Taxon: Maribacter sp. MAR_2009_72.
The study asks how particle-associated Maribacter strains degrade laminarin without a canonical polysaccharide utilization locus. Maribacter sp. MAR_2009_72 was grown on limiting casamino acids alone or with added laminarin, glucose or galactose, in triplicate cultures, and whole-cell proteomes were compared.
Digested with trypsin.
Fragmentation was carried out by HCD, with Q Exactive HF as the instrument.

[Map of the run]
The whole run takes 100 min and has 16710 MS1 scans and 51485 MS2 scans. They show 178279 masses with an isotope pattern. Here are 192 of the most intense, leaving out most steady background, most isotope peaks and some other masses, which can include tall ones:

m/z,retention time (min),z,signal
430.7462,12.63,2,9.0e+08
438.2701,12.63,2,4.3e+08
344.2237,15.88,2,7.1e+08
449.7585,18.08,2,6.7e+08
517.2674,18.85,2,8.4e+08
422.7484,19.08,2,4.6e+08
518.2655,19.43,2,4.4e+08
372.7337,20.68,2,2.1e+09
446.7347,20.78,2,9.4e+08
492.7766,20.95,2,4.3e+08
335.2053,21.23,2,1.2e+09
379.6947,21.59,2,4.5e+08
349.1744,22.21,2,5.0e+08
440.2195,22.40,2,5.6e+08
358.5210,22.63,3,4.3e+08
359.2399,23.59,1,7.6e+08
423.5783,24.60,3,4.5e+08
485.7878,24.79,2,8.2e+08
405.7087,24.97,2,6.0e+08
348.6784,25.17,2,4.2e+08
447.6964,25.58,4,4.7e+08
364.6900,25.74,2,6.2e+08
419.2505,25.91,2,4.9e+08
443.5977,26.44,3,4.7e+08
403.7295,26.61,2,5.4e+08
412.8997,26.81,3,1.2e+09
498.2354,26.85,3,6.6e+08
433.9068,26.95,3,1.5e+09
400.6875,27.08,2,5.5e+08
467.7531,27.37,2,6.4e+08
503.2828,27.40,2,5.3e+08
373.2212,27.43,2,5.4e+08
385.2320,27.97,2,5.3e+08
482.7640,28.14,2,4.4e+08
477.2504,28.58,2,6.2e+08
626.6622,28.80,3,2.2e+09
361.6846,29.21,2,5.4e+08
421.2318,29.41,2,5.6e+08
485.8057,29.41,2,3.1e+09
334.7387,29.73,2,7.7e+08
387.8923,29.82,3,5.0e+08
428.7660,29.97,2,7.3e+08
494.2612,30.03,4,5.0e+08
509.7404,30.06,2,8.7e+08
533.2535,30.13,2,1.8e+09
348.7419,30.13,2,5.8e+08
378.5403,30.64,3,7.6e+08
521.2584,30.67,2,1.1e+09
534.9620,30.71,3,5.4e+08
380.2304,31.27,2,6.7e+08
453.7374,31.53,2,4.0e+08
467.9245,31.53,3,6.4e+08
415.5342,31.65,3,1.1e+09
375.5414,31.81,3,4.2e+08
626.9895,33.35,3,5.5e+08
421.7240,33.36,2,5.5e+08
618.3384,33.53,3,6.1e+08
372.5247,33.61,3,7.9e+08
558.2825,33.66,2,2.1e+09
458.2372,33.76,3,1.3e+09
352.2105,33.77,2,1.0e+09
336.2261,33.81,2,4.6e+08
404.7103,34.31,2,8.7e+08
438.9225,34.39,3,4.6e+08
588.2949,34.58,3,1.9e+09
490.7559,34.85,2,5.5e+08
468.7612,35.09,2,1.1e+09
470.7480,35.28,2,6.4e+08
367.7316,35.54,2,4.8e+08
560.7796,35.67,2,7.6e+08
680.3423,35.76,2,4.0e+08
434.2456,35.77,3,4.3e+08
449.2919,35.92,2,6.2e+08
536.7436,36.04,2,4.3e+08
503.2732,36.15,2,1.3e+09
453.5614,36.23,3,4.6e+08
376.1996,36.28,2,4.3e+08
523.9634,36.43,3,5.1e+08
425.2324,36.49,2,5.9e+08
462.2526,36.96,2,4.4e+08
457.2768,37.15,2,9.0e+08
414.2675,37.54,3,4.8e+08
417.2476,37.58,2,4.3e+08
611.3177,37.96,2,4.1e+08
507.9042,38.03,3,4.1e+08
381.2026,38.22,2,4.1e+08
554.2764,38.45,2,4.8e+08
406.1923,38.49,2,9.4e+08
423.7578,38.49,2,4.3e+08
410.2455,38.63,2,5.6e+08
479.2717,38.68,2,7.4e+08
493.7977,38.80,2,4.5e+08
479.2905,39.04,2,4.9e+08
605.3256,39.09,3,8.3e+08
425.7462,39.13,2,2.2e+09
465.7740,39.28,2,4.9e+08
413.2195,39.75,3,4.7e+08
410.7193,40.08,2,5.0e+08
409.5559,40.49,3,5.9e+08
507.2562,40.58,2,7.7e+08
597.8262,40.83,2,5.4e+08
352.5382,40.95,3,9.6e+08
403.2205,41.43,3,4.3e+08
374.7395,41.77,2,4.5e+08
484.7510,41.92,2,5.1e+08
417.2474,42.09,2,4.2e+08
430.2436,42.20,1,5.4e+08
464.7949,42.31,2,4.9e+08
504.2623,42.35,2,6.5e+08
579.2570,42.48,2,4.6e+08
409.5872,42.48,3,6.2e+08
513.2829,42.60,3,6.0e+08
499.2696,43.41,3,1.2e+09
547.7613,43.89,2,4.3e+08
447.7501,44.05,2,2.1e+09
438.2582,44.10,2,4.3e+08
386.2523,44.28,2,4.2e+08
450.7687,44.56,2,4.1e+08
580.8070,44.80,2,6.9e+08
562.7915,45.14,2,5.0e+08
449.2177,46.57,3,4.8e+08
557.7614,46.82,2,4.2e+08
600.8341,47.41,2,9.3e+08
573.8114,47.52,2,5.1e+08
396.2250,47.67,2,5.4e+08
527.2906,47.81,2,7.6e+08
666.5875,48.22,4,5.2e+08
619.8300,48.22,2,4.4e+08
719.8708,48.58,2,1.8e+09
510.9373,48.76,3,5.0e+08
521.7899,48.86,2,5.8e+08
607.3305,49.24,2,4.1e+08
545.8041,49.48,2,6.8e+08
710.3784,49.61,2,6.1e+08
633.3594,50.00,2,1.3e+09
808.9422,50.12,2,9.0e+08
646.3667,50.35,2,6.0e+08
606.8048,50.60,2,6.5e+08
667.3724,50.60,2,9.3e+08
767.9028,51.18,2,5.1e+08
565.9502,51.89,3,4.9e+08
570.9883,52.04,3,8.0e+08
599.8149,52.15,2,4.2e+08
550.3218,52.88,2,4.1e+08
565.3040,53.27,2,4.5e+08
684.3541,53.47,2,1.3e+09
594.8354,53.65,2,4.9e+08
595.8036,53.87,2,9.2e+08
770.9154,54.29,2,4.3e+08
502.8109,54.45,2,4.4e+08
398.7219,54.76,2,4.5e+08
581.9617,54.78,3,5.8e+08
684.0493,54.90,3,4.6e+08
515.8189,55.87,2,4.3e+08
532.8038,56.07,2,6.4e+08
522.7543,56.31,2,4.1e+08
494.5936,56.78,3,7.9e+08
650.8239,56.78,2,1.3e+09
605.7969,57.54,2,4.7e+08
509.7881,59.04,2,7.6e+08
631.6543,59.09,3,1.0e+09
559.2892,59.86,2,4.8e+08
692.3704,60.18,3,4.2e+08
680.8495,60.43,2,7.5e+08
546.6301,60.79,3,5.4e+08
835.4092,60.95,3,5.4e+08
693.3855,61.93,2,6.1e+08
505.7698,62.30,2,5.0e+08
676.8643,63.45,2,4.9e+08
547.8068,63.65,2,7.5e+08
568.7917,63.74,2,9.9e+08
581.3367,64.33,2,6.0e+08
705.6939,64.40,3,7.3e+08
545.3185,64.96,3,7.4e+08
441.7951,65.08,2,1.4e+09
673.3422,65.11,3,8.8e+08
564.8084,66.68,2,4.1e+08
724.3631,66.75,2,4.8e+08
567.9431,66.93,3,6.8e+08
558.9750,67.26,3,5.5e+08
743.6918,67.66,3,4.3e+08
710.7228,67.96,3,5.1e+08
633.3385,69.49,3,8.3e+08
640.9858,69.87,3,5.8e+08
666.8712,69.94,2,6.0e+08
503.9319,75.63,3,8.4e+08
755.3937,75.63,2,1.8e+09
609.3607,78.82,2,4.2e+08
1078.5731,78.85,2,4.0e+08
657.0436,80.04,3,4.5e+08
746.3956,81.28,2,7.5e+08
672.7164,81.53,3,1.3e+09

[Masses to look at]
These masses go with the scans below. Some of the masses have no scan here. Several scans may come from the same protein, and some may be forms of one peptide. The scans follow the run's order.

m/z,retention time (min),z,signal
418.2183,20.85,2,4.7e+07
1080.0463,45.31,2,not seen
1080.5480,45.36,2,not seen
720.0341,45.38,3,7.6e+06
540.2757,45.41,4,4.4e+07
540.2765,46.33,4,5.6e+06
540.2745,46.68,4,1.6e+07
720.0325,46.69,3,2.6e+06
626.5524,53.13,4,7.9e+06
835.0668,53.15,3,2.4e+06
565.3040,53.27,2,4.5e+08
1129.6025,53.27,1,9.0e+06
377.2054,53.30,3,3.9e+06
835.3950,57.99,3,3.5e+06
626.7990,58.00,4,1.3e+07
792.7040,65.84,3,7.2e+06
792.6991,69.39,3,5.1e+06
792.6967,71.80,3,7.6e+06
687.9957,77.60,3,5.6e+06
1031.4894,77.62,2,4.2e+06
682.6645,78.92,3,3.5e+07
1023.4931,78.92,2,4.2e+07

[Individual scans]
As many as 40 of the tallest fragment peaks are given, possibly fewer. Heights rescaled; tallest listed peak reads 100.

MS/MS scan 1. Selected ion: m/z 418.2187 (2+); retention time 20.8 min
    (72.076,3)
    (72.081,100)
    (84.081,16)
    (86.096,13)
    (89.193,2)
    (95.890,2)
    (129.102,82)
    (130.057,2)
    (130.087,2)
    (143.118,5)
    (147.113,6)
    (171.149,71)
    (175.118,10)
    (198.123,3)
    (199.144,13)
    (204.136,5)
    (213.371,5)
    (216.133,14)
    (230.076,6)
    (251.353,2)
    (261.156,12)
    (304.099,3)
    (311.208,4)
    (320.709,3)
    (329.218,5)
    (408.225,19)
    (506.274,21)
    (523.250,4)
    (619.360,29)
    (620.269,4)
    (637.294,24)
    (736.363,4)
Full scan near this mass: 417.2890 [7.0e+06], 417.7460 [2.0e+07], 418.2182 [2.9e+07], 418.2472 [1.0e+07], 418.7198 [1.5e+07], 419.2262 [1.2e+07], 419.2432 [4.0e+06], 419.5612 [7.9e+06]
Proposed peptide: VVNDFGGK
ID confidence: 0.99
Next best: none
Labelled peaks: 72.08 [immonium V], 84.08 [immonium K-NH3], 129.10 [y1-H2O+], 130.09 [y1-NH3+], 147.11 [y1+], 171.15 [a2+], 199.14 [b2+], 204.14 [y2+], 230.08 [int. ND], 261.16 [y3+], 408.23 [y4+], 523.25 [y5+], 620.27 [y6-NH3+], 637.29 [y6+], 736.36 [y7+]

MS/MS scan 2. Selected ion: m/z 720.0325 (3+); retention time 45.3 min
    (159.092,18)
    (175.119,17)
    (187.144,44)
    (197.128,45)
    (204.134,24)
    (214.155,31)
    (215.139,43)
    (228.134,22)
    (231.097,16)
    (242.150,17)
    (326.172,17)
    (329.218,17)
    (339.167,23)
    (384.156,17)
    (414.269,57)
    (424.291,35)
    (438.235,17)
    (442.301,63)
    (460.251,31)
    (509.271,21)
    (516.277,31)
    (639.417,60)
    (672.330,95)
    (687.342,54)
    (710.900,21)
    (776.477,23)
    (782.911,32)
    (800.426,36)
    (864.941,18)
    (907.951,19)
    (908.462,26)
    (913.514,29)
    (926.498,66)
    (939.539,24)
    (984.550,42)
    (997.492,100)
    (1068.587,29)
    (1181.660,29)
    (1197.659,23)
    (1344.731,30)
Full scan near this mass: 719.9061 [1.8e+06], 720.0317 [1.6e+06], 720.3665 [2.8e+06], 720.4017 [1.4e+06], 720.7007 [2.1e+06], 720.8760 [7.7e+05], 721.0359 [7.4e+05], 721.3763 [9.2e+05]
Proposed peptide: LTESYGYYIEYHPKPLGK
ID confidence: 0.99
Next best: none
Labelled peaks: 187.14 [a2+], 197.13 [b2-H2O+], 204.13 [y2+], 215.14 [b2+], 231.10 [int. TE], 326.17 [b3-H2O+], 384.16 [int. YGY], 414.27 [y4+], 639.42 [y6+], 776.48 [y7+], 782.91 [y13++], 907.95 [y15++], 939.54 [y8+], 997.49 [b17-H2O++], 1068.59 [y9+], 1181.66 [y10+], 1344.73 [y11+]
Looks chimeric with: QINVALIGNPNTGK, charge 2, m/z 719.90; its peaks: 242.15 [b2+], 516.28 [y5+], 687.34 [y7+], 800.43 [y8+], 913.51 [y9+], 984.55 [y10+], 1197.66 [y12+]

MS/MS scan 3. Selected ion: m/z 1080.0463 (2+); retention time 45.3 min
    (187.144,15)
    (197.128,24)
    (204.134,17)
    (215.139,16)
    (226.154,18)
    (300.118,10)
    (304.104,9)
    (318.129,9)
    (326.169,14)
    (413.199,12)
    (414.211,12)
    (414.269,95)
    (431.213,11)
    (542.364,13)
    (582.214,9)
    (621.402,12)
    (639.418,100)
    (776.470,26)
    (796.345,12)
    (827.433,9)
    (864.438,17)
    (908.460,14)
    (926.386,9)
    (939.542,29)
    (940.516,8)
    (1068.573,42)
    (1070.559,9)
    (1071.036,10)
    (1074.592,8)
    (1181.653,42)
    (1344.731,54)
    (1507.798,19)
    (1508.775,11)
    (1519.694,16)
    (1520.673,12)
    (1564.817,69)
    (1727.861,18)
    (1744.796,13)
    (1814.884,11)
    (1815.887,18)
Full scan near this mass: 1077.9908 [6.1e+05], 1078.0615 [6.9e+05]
Proposed peptide: LTESYGYYIEYHPKPLGK via the M+1 peak
ID confidence: 0.99
Next best: none
Labelled peaks: 187.14 [a2+], 197.13 [b2-H2O+], 204.13 [y2+], 215.14 [b2+], 226.15 [int. PK], 300.12 [int. TES-H2O], 318.13 [int. TES], 326.17 [b3-H2O+], 413.20 [b4-H2O+], 414.27 [y4+], 431.21 [b4+], 542.36 [y5+], 639.42 [y6+], 776.47 [y7+], 796.35 [b7-H2O+], 864.44 [y14++], 939.54 [y8+], 1068.57 [y9+], 1070.56 [precursor-H2O++], 1071.04 [precursor-NH3++], 1181.65 [y10+], 1344.73 [y11+], 1507.80 [y12+], 1519.69 [b12+], 1564.82 [y13+], 1727.86 [y14+], 1744.80 [b14+], 1814.88 [y15+], 1815.89 [y15+ iso1]

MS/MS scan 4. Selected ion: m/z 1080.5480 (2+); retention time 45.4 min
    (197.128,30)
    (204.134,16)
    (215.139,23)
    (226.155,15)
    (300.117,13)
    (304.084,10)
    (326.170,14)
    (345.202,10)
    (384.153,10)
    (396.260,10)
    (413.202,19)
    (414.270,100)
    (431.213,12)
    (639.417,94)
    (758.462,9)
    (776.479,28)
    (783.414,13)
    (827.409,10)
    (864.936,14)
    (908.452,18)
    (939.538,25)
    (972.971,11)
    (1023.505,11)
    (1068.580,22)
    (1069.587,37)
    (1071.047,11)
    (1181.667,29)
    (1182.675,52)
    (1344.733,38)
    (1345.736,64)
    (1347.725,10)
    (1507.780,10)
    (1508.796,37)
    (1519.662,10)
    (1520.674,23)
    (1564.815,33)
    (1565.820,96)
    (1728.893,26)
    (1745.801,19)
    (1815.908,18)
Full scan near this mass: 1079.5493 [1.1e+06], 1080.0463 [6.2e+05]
Proposed peptide: LTESYGYYIEYHPKPLGK via the M+2 peak
ID confidence: 0.99
Next best: none
Labelled peaks: 197.13 [b2-H2O+], 204.13 [y2+], 215.14 [b2+], 226.16 [int. PK], 326.17 [b3-H2O+], 384.15 [int. YGY], 396.26 [y4-H2O+], 413.20 [b4-H2O+], 414.27 [y4+], 431.21 [b4+], 639.42 [y6+], 776.48 [y7+], 939.54 [y8+], 1068.58 [y9+], 1069.59 [y9+ iso1], 1181.67 [y10+], 1182.68 [y10+ iso1], 1344.73 [y11+], 1345.74 [y11+ iso1], 1507.78 [y12+], 1508.80 [y12+ iso1], 1519.66 [b12+], 1520.67 [b12+ iso1], 1564.82 [y13+], 1565.82 [y13+ iso1]

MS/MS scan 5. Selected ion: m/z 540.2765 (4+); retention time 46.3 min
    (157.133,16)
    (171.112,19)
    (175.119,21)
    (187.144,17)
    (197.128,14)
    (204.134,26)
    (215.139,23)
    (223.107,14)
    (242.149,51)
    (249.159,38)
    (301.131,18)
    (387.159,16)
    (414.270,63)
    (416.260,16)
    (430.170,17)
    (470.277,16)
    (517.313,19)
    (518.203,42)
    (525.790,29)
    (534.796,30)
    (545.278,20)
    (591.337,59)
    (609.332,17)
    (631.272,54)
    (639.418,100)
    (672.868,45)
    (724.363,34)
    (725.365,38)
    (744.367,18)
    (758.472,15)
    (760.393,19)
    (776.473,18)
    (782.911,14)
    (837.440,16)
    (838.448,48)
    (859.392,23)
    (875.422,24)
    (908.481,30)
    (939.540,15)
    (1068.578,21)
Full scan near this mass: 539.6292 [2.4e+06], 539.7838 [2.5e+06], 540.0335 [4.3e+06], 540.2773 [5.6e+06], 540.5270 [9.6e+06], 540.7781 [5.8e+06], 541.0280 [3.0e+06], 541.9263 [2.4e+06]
The same neutral mass as scan 2, at another charge. The peaks in common include scan 2's b2+, y2+, y4+, y6+, y7+, y8+, y9+ and y13++.
Proposed peptide: LTESYGYYIEYHPKPLGK
ID confidence: 0.99
Next best: none
Labelled peaks: 171.11 [int. LG], 187.14 [a2+], 197.13 [b2-H2O+], 204.13 [y2+], 215.14 [b2+], 301.13 [int. YH], 414.27 [y4+], 430.17 [int. EYH], 470.28 [y8++], 525.79 [y9-H2O++], 534.80 [y9++], 591.34 [y10++], 639.42 [y6+], 672.87 [y11++], 776.47 [y7+], 782.91 [y13++], 939.54 [y8+], 1068.58 [y9+]

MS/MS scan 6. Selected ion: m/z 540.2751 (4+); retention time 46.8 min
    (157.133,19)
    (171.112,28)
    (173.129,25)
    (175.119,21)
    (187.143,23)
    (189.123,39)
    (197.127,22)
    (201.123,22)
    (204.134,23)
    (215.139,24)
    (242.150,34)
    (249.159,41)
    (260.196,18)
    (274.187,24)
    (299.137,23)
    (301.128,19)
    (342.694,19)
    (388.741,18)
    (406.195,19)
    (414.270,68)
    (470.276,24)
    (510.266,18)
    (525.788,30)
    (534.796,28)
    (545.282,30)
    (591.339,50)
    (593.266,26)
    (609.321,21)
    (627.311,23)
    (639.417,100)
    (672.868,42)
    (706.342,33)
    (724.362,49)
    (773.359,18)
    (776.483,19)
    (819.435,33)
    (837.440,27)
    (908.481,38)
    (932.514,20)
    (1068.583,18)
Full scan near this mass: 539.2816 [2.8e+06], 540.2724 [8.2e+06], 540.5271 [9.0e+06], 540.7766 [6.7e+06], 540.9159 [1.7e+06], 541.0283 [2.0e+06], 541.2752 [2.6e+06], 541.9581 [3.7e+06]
Same neutral mass as scan 2, in a different charge state, but 2 min later. Recurring here: that scan's b2+, y2+, y4+, y6+, y7+ and y9+.
Proposed peptide: LTESYGYYIEYHPKPLGK
ID confidence: 0.99
Next best: none
Labelled peaks: 171.11 [int. LG], 187.14 [a2+], 197.13 [b2-H2O+], 204.13 [y2+], 215.14 [b2+], 301.13 [int. YH], 388.74 [y7++], 406.20 [int. YIE], 414.27 [y4+], 470.28 [y8++], 525.79 [y9-H2O++], 534.80 [y9++], 591.34 [y10++], 639.42 [y6+], 672.87 [y11++], 776.48 [y7+], 1068.58 [y9+]

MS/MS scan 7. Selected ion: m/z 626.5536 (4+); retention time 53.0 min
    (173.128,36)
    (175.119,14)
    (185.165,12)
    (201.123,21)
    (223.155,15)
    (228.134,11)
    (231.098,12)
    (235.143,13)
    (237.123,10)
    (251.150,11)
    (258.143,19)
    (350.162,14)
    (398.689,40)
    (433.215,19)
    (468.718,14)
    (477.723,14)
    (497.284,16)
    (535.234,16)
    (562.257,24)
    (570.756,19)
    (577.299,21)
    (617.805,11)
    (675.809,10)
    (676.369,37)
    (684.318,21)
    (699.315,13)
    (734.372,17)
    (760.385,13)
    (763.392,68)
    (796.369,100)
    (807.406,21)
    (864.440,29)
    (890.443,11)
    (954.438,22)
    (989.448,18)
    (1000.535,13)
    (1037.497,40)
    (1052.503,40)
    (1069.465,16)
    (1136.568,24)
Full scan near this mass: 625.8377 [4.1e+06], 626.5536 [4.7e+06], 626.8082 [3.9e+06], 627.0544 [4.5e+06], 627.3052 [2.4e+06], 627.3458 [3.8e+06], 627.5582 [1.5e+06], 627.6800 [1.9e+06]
Proposed peptide: KDGYLVMTEVLNADGTPHESNGR
ID confidence: 0.99
Next best: none
Labelled peaks: 175.12 [y1+], 228.13 [int. LN], 231.10 [int. TE], 350.16 [y6++], 398.69 [y7++], 433.22 [y4+], 468.72 [y9-H2O++], 477.72 [y9++], 535.23 [y10++], 562.26 [y5+], 570.76 [y11++], 577.30 [b5+], 675.81 [y13-NH3++], 676.37 [b6+], 684.32 [y13++], 699.32 [y6+], 796.37 [y7+], 807.41 [b7+], 890.44 [b8-H2O+], 954.44 [y9+], 1037.50 [b9+], 1069.47 [y10+], 1136.57 [b10+]

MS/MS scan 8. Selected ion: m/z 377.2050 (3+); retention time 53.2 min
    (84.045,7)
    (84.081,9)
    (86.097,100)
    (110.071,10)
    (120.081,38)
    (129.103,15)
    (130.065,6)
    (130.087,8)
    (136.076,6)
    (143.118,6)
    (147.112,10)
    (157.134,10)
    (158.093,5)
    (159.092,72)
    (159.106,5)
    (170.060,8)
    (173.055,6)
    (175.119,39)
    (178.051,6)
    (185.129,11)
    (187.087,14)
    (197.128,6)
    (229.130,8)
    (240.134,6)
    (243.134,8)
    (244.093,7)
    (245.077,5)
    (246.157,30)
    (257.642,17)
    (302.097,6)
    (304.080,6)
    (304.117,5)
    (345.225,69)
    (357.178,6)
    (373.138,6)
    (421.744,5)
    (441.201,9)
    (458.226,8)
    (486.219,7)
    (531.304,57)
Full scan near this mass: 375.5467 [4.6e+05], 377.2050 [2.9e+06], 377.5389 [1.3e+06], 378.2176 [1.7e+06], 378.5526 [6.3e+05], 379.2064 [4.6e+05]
Proposed peptide: LAGDELWVAR
ID confidence: 0.99
Next best: none
Labelled peaks: 84.05 [immonium E-H2O], 86.10 [immonium L/I], 157.13 [a2+], 158.09 [y1-NH3+], 159.09 [immonium W], 173.06 [int. GD], 175.12 [y1+], 185.13 [b2+], 229.13 [y2-NH3+], 243.13 [int. EL], 244.09 [int. AGD], 245.08 [int. DE], 246.16 [y2+], 257.64 [y4-NH3++], 302.10 [int. GDE], 345.23 [y3+], 357.18 [b4+], 373.14 [int. AGDE], 458.23 [a5+], 486.22 [b5+], 531.30 [y4+]

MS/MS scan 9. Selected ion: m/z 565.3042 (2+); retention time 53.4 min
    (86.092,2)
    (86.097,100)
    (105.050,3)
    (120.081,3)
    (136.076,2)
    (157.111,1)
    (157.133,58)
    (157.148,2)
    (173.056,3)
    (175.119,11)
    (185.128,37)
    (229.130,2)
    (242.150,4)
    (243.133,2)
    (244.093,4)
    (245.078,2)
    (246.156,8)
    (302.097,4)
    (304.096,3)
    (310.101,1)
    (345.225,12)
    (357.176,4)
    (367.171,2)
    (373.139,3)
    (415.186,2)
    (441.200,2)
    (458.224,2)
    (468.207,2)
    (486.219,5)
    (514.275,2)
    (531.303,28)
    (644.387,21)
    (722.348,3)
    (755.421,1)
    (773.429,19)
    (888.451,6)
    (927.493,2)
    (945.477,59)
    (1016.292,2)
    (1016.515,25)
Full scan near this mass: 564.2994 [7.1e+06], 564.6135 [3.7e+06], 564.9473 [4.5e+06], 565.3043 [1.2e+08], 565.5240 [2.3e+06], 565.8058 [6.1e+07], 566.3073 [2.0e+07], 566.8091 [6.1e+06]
The same neutral mass as scan 8, at another charge and at about the same time. Shared peaks include scan 8's b2+, b4+, b5+, y1+, y2+, y3+ and y4+.
Proposed peptide: LAGDELWVAR
ID confidence: 0.99
Next best: none
Labelled peaks: 86.10 [immonium L/I], 157.13 [a2+], 173.06 [int. GD], 175.12 [y1+], 185.13 [b2+], 229.13 [y2-NH3+], 242.15 [b3+], 243.13 [int. EL], 244.09 [int. AGD], 245.08 [int. DE], 246.16 [y2+], 302.10 [int. GDE], 345.23 [y3+], 357.18 [b4+], 458.22 [a5+], 468.21 [b5-H2O+], 486.22 [b5+], 514.28 [y4-NH3+], 531.30 [y4+], 644.39 [y5+], 755.42 [y6-H2O+], 773.43 [y6+], 888.45 [y7+], 945.48 [y8+], 1016.52 [y9+]

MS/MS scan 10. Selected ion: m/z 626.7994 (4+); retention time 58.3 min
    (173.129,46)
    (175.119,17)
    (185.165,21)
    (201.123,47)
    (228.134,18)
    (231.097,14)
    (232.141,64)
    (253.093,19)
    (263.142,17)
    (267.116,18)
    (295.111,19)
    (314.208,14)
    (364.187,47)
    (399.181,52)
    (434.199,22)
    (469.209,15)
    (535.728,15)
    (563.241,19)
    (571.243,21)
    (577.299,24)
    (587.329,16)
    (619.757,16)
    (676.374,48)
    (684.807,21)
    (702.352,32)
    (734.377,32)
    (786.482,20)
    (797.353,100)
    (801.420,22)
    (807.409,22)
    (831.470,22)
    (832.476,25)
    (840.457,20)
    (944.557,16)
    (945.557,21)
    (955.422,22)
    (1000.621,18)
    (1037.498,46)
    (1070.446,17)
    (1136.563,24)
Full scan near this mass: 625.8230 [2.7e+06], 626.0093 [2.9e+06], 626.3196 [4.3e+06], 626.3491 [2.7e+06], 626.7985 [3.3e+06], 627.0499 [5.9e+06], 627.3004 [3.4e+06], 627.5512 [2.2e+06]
Relative to scan 7, this peptide measures about 0.98 Da heavier. Shared peaks include scan 7's b5+, b6+, b7+, b9+, b10+ and y1+. Shifted by that mass, divided by the ion's charge: that scan's y4+ to 434.20, y5+ to 563.24, y7+ to 797.35, y7++ to 399.18, y9+ to 955.42.
Proposed peptide: KDGYLVMTEVLNADGTPHESN[Deamidated]GR
ID confidence: 0.98
Next best: none
Labelled peaks: 175.12 [y1+], 228.13 [int. LN], 231.10 [int. TE], 232.14 [y2+], 399.18 [y7++], 434.20 [y4+], 469.21 [y9-H2O++], 535.73 [y10++], 563.24 [y5+], 571.24 [y11++], 577.30 [b5+], 619.76 [y12-NH3++], 676.37 [b6+], 684.81 [y13++], 797.35 [y7+], 807.41 [b7+], 955.42 [y9+], 1037.50 [b9+], 1070.45 [y10+], 1136.56 [b10+]

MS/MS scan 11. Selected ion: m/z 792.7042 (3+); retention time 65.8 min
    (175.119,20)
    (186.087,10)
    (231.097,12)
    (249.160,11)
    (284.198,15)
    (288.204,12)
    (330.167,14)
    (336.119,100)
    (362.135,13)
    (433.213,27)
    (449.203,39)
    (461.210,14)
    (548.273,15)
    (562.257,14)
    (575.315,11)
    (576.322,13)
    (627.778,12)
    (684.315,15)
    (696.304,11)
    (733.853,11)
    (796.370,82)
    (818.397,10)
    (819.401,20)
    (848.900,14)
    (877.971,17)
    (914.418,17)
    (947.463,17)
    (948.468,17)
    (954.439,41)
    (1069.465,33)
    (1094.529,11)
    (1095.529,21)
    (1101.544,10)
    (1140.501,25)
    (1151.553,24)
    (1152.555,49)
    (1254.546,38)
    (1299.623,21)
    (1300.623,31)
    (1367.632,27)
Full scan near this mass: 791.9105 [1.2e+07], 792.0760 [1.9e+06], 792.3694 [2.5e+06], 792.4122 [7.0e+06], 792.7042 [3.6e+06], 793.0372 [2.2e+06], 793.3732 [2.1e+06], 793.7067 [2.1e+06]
Proposed peptide: DGYLVMTEVLNADGTPHESNGR via the M+1 peak
ID confidence: 0.99
Next best: none
Labelled peaks: 175.12 [y1+], 186.09 [int. NA], 231.10 [int. TE], 330.17 [int. TEV], 336.12 [b3+], 362.14 [int. MTE], 433.21 [y4+], 449.20 [b4+], 461.21 [int. VMTE], 548.27 [b5+], 562.26 [y5+], 627.78 [y12++], 684.32 [y13++], 733.85 [y14++], 796.37 [y7+], 848.90 [y16++], 914.42 [y17++], 954.44 [y9+], 1069.47 [y10+], 1140.50 [y11+], 1254.55 [y12+], 1367.63 [y13+]

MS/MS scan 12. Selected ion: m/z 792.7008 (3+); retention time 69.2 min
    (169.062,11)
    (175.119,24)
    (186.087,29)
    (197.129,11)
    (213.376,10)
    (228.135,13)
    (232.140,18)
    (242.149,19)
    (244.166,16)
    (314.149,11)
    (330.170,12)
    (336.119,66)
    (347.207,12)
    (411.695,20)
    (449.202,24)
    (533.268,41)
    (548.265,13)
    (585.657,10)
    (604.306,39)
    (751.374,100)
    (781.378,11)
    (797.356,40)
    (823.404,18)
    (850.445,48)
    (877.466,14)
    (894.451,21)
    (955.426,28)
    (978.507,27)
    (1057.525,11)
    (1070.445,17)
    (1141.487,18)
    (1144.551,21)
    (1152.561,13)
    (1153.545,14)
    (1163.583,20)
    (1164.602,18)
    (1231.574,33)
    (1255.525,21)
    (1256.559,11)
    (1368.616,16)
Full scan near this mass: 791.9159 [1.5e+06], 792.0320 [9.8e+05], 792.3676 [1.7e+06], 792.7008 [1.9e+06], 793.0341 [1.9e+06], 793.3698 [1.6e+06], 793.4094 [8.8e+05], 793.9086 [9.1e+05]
Compared with scan 10, the neutral mass is about 128.09 Da lighter. Shared peaks include that scan's y1+, y2+, y7+, y9+ and y10+. Shifted by that mass: that scan's b5+ to 449.20 (b4+ here).
Proposed peptide: DGYLVMTEVLNADGTPHESN[Deamidated]GR
ID confidence: 0.95
Next best: none
Labelled peaks: 175.12 [y1+], 232.14 [y2+], 336.12 [b3+], 449.20 [b4+], 548.27 [b5+], 797.36 [y7+], 955.43 [y9+], 1070.45 [y10+], 1141.49 [y11+], 1255.53 [y12+], 1368.62 [y13+]

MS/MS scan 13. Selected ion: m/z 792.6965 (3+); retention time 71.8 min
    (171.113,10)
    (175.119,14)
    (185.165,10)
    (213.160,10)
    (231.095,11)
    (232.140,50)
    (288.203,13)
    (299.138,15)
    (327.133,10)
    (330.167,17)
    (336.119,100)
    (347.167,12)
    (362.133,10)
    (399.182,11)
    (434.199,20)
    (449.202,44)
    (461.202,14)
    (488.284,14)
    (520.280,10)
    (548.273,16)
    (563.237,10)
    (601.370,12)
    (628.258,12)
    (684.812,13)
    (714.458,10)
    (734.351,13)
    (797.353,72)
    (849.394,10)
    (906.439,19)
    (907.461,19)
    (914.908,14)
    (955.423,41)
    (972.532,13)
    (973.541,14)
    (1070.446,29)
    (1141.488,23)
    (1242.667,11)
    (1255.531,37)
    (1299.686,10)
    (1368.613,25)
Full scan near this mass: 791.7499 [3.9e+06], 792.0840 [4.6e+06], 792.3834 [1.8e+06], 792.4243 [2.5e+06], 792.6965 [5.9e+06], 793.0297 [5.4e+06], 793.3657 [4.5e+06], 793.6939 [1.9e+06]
Same precursor as scan 12, but 3 min later. The peaks in common include scan 12's y1+, y2+, y7+, y9+, y10+, y11+, y12+ and y13+.
Proposed peptide: DGYLVMTEVLNADGTPHESN[Deamidated]GR
ID confidence: 0.99
Next best: none
Labelled peaks: 175.12 [y1+], 185.17 [int. LV-CO], 213.16 [int. LV], 231.10 [int. TE], 232.14 [y2+], 330.17 [int. TEV], 336.12 [b3+], 347.17 [y3+], 399.18 [y7++], 434.20 [y4+], 449.20 [b4+], 520.28 [a5+], 548.27 [b5+], 563.24 [y5+], 684.81 [y13++], 734.35 [y14++], 797.35 [y7+], 849.39 [y16++], 914.91 [y17++], 955.42 [y9+], 1070.45 [y10+], 1141.49 [y11+], 1255.53 [y12+], 1368.61 [y13+]

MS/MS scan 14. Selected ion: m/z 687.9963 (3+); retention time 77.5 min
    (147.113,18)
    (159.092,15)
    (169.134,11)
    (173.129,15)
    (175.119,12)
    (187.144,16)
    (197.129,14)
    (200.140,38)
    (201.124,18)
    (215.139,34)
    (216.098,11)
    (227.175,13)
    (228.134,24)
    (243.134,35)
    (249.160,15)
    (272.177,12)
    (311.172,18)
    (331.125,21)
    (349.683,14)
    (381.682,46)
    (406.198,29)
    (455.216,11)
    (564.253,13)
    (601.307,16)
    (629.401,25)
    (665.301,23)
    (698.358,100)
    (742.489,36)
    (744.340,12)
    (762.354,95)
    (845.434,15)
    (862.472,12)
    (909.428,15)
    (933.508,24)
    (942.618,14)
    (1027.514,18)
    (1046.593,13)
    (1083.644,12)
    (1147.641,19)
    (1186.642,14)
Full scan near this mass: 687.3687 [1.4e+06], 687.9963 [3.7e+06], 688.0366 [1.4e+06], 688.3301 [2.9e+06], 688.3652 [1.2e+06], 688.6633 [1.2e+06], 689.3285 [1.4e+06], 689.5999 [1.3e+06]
Proposed peptide: LEYIWLDGYFPTQNM[Oxidation]R
ID confidence: 0.90
Next best: none
Labelled peaks: 159.09 [immonium W], 175.12 [y1+], 215.14 [a2+], 243.13 [b2+], 349.68 [y6-CH4SO++], 381.68 [y6++], 406.20 [b3+], 455.22 [y7++], 564.25 [y4+], 601.31 [y5-CH4SO+], 665.30 [y5+], 698.36 [y6-CH4SO+], 744.34 [y6-H2O+], 762.35 [y6+], 909.43 [y7+]

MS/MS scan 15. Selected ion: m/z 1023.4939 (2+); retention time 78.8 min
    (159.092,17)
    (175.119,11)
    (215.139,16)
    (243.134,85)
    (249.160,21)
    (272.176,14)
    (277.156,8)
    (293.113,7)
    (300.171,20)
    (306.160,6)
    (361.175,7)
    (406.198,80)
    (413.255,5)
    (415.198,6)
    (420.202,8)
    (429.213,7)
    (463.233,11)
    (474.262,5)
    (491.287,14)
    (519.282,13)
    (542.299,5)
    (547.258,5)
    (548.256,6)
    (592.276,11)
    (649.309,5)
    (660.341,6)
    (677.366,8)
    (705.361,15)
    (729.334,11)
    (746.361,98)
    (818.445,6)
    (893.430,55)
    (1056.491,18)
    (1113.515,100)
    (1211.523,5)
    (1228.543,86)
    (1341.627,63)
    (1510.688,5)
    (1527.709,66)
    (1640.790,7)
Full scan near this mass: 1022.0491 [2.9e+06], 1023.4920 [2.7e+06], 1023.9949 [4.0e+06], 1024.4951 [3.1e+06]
Compared with scan 14, the neutral mass is about 15.99 Da lighter. Recurring here: scan 14's b2+, b3+ and y1+. Moved by the same mass: that scan's y4+ to 548.26, y5+ to 649.31, y6+ to 746.36, y7+ to 893.43.
Proposed peptide: LEYIWLDGYFPTQNMR
ID confidence: 0.99
Next best: none
Labelled peaks: 159.09 [immonium W], 175.12 [y1+], 215.14 [a2+], 243.13 [b2+], 249.16 [int. YI-CO], 272.18 [int. IW-CO], 277.16 [int. YI], 293.11 [int. EY], 300.17 [int. IW], 306.16 [y2+], 406.20 [b3+], 413.26 [int. IWL], 415.20 [int. WLD], 420.20 [y3+], 463.23 [int. YIW], 491.29 [a4+], 519.28 [b4+], 548.26 [y4+], 592.28 [int. EYIW], 649.31 [y5+], 677.37 [a5+], 705.36 [b5+], 729.33 [y6-NH3+], 746.36 [y6+], 818.45 [b6+], 893.43 [y7+], 1056.49 [y8+], 1113.52 [y9+], 1211.52 [y10-NH3+], 1228.54 [y10+], 1341.63 [y11+], 1510.69 [y12-NH3+], 1527.71 [y12+], 1640.79 [y13+]

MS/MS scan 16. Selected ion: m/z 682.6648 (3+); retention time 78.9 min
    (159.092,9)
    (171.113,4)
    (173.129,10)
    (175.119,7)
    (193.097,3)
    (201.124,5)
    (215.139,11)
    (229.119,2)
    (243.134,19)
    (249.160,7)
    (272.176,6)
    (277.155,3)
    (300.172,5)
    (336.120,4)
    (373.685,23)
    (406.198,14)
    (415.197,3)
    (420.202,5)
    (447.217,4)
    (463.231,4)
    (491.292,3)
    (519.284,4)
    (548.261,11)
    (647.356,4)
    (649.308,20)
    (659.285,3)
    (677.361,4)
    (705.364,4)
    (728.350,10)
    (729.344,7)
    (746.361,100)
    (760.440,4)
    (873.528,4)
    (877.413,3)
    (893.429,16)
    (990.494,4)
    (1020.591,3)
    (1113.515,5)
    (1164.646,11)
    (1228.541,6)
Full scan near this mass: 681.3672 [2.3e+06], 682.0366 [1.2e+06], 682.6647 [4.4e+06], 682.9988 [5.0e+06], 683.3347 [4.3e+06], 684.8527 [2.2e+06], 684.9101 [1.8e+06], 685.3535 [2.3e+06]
The same neutral mass as scan 15, in a different charge state and at about the same time. Shared peaks include that scan's y1+, y3+, y4+, y5+, y6+, y7+, y9+ and y10+.
Proposed peptide: LEYIWLDGYFPTQNMR
ID confidence: 0.99
Next best: none
Labelled peaks: 159.09 [immonium W], 175.12 [y1+], 201.12 [int. LD-CO], 215.14 [a2+], 229.12 [int. LD], 243.13 [b2+], 249.16 [int. YI-CO], 272.18 [int. IW-CO], 277.16 [int. YI], 300.17 [int. IW], 336.12 [int. DGY], 373.69 [y6++], 406.20 [b3+], 415.20 [int. WLD], 420.20 [y3+], 447.22 [y7++], 463.23 [int. YIW], 519.28 [b4+], 548.26 [y4+], 649.31 [y5+], 677.36 [a5+], 705.36 [b5+], 728.35 [y6-H2O+], 746.36 [y6+], 893.43 [y7+], 990.49 [b8+], 1113.52 [y9+], 1228.54 [y10+]

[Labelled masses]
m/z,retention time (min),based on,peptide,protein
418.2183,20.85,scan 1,VVNDFGGK,glutamine synthetase (A0ABY0UMP6)
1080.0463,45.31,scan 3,LTESYGYYIEYHPKPLGK via the M+1 peak,glutamine synthetase (A0ABY0UMP6)
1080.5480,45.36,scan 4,LTESYGYYIEYHPKPLGK via the M+2 peak,glutamine synthetase (A0ABY0UMP6)
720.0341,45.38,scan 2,LTESYGYYIEYHPKPLGK,glutamine synthetase (A0ABY0UMP6)
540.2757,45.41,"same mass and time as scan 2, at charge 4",LTESYGYYIEYHPKPLGK,glutamine synthetase (A0ABY0UMP6)
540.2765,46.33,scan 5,LTESYGYYIEYHPKPLGK,glutamine synthetase (A0ABY0UMP6)
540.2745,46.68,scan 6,LTESYGYYIEYHPKPLGK,glutamine synthetase (A0ABY0UMP6)
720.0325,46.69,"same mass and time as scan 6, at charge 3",LTESYGYYIEYHPKPLGK,glutamine synthetase (A0ABY0UMP6)
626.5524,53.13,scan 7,KDGYLVMTEVLNADGTPHESNGR,glutamine synthetase (A0ABY0UMP6)
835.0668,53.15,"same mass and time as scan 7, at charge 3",KDGYLVMTEVLNADGTPHESNGR,glutamine synthetase (A0ABY0UMP6)
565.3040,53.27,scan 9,LAGDELWVAR,glutamine synthetase (A0ABY0UMP6)
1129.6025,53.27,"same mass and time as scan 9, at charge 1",LAGDELWVAR,glutamine synthetase (A0ABY0UMP6)
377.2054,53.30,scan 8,LAGDELWVAR,glutamine synthetase (A0ABY0UMP6)
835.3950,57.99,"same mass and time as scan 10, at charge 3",KDGYLVMTEVLNADGTPHESN[Deamidated]GR,glutamine synthetase (A0ABY0UMP6)
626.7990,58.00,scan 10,KDGYLVMTEVLNADGTPHESN[Deamidated]GR,glutamine synthetase (A0ABY0UMP6)
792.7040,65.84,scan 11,DGYLVMTEVLNADGTPHESNGR via the M+1 peak,glutamine synthetase (A0ABY0UMP6)
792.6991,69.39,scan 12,DGYLVMTEVLNADGTPHESN[Deamidated]GR,glutamine synthetase (A0ABY0UMP6)
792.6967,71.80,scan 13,DGYLVMTEVLNADGTPHESN[Deamidated]GR,glutamine synthetase (A0ABY0UMP6)
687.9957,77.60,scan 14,LEYIWLDGYFPTQNM[Oxidation]R,glutamine synthetase (A0ABY0UMP6)
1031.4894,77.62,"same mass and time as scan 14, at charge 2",LEYIWLDGYFPTQNM[Oxidation]R,glutamine synthetase (A0ABY0UMP6)
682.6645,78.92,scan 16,LEYIWLDGYFPTQNMR,glutamine synthetase (A0ABY0UMP6)
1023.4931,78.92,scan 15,LEYIWLDGYFPTQNMR,glutamine synthetase (A0ABY0UMP6)

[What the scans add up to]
- Scans 1, 2, 3, 4, 5, 6, 7, 8, 9, 10, 11, 12, 13, 14, 15 and 16: 6 peptides of glutamine synthetase (SAMN05192545_2334, A0ABY0UMP6, Maribacter dokdonensis). These scans cover residues 6-21, 26-33, 71-93, 188-197 and 203-220 of its 338 residues.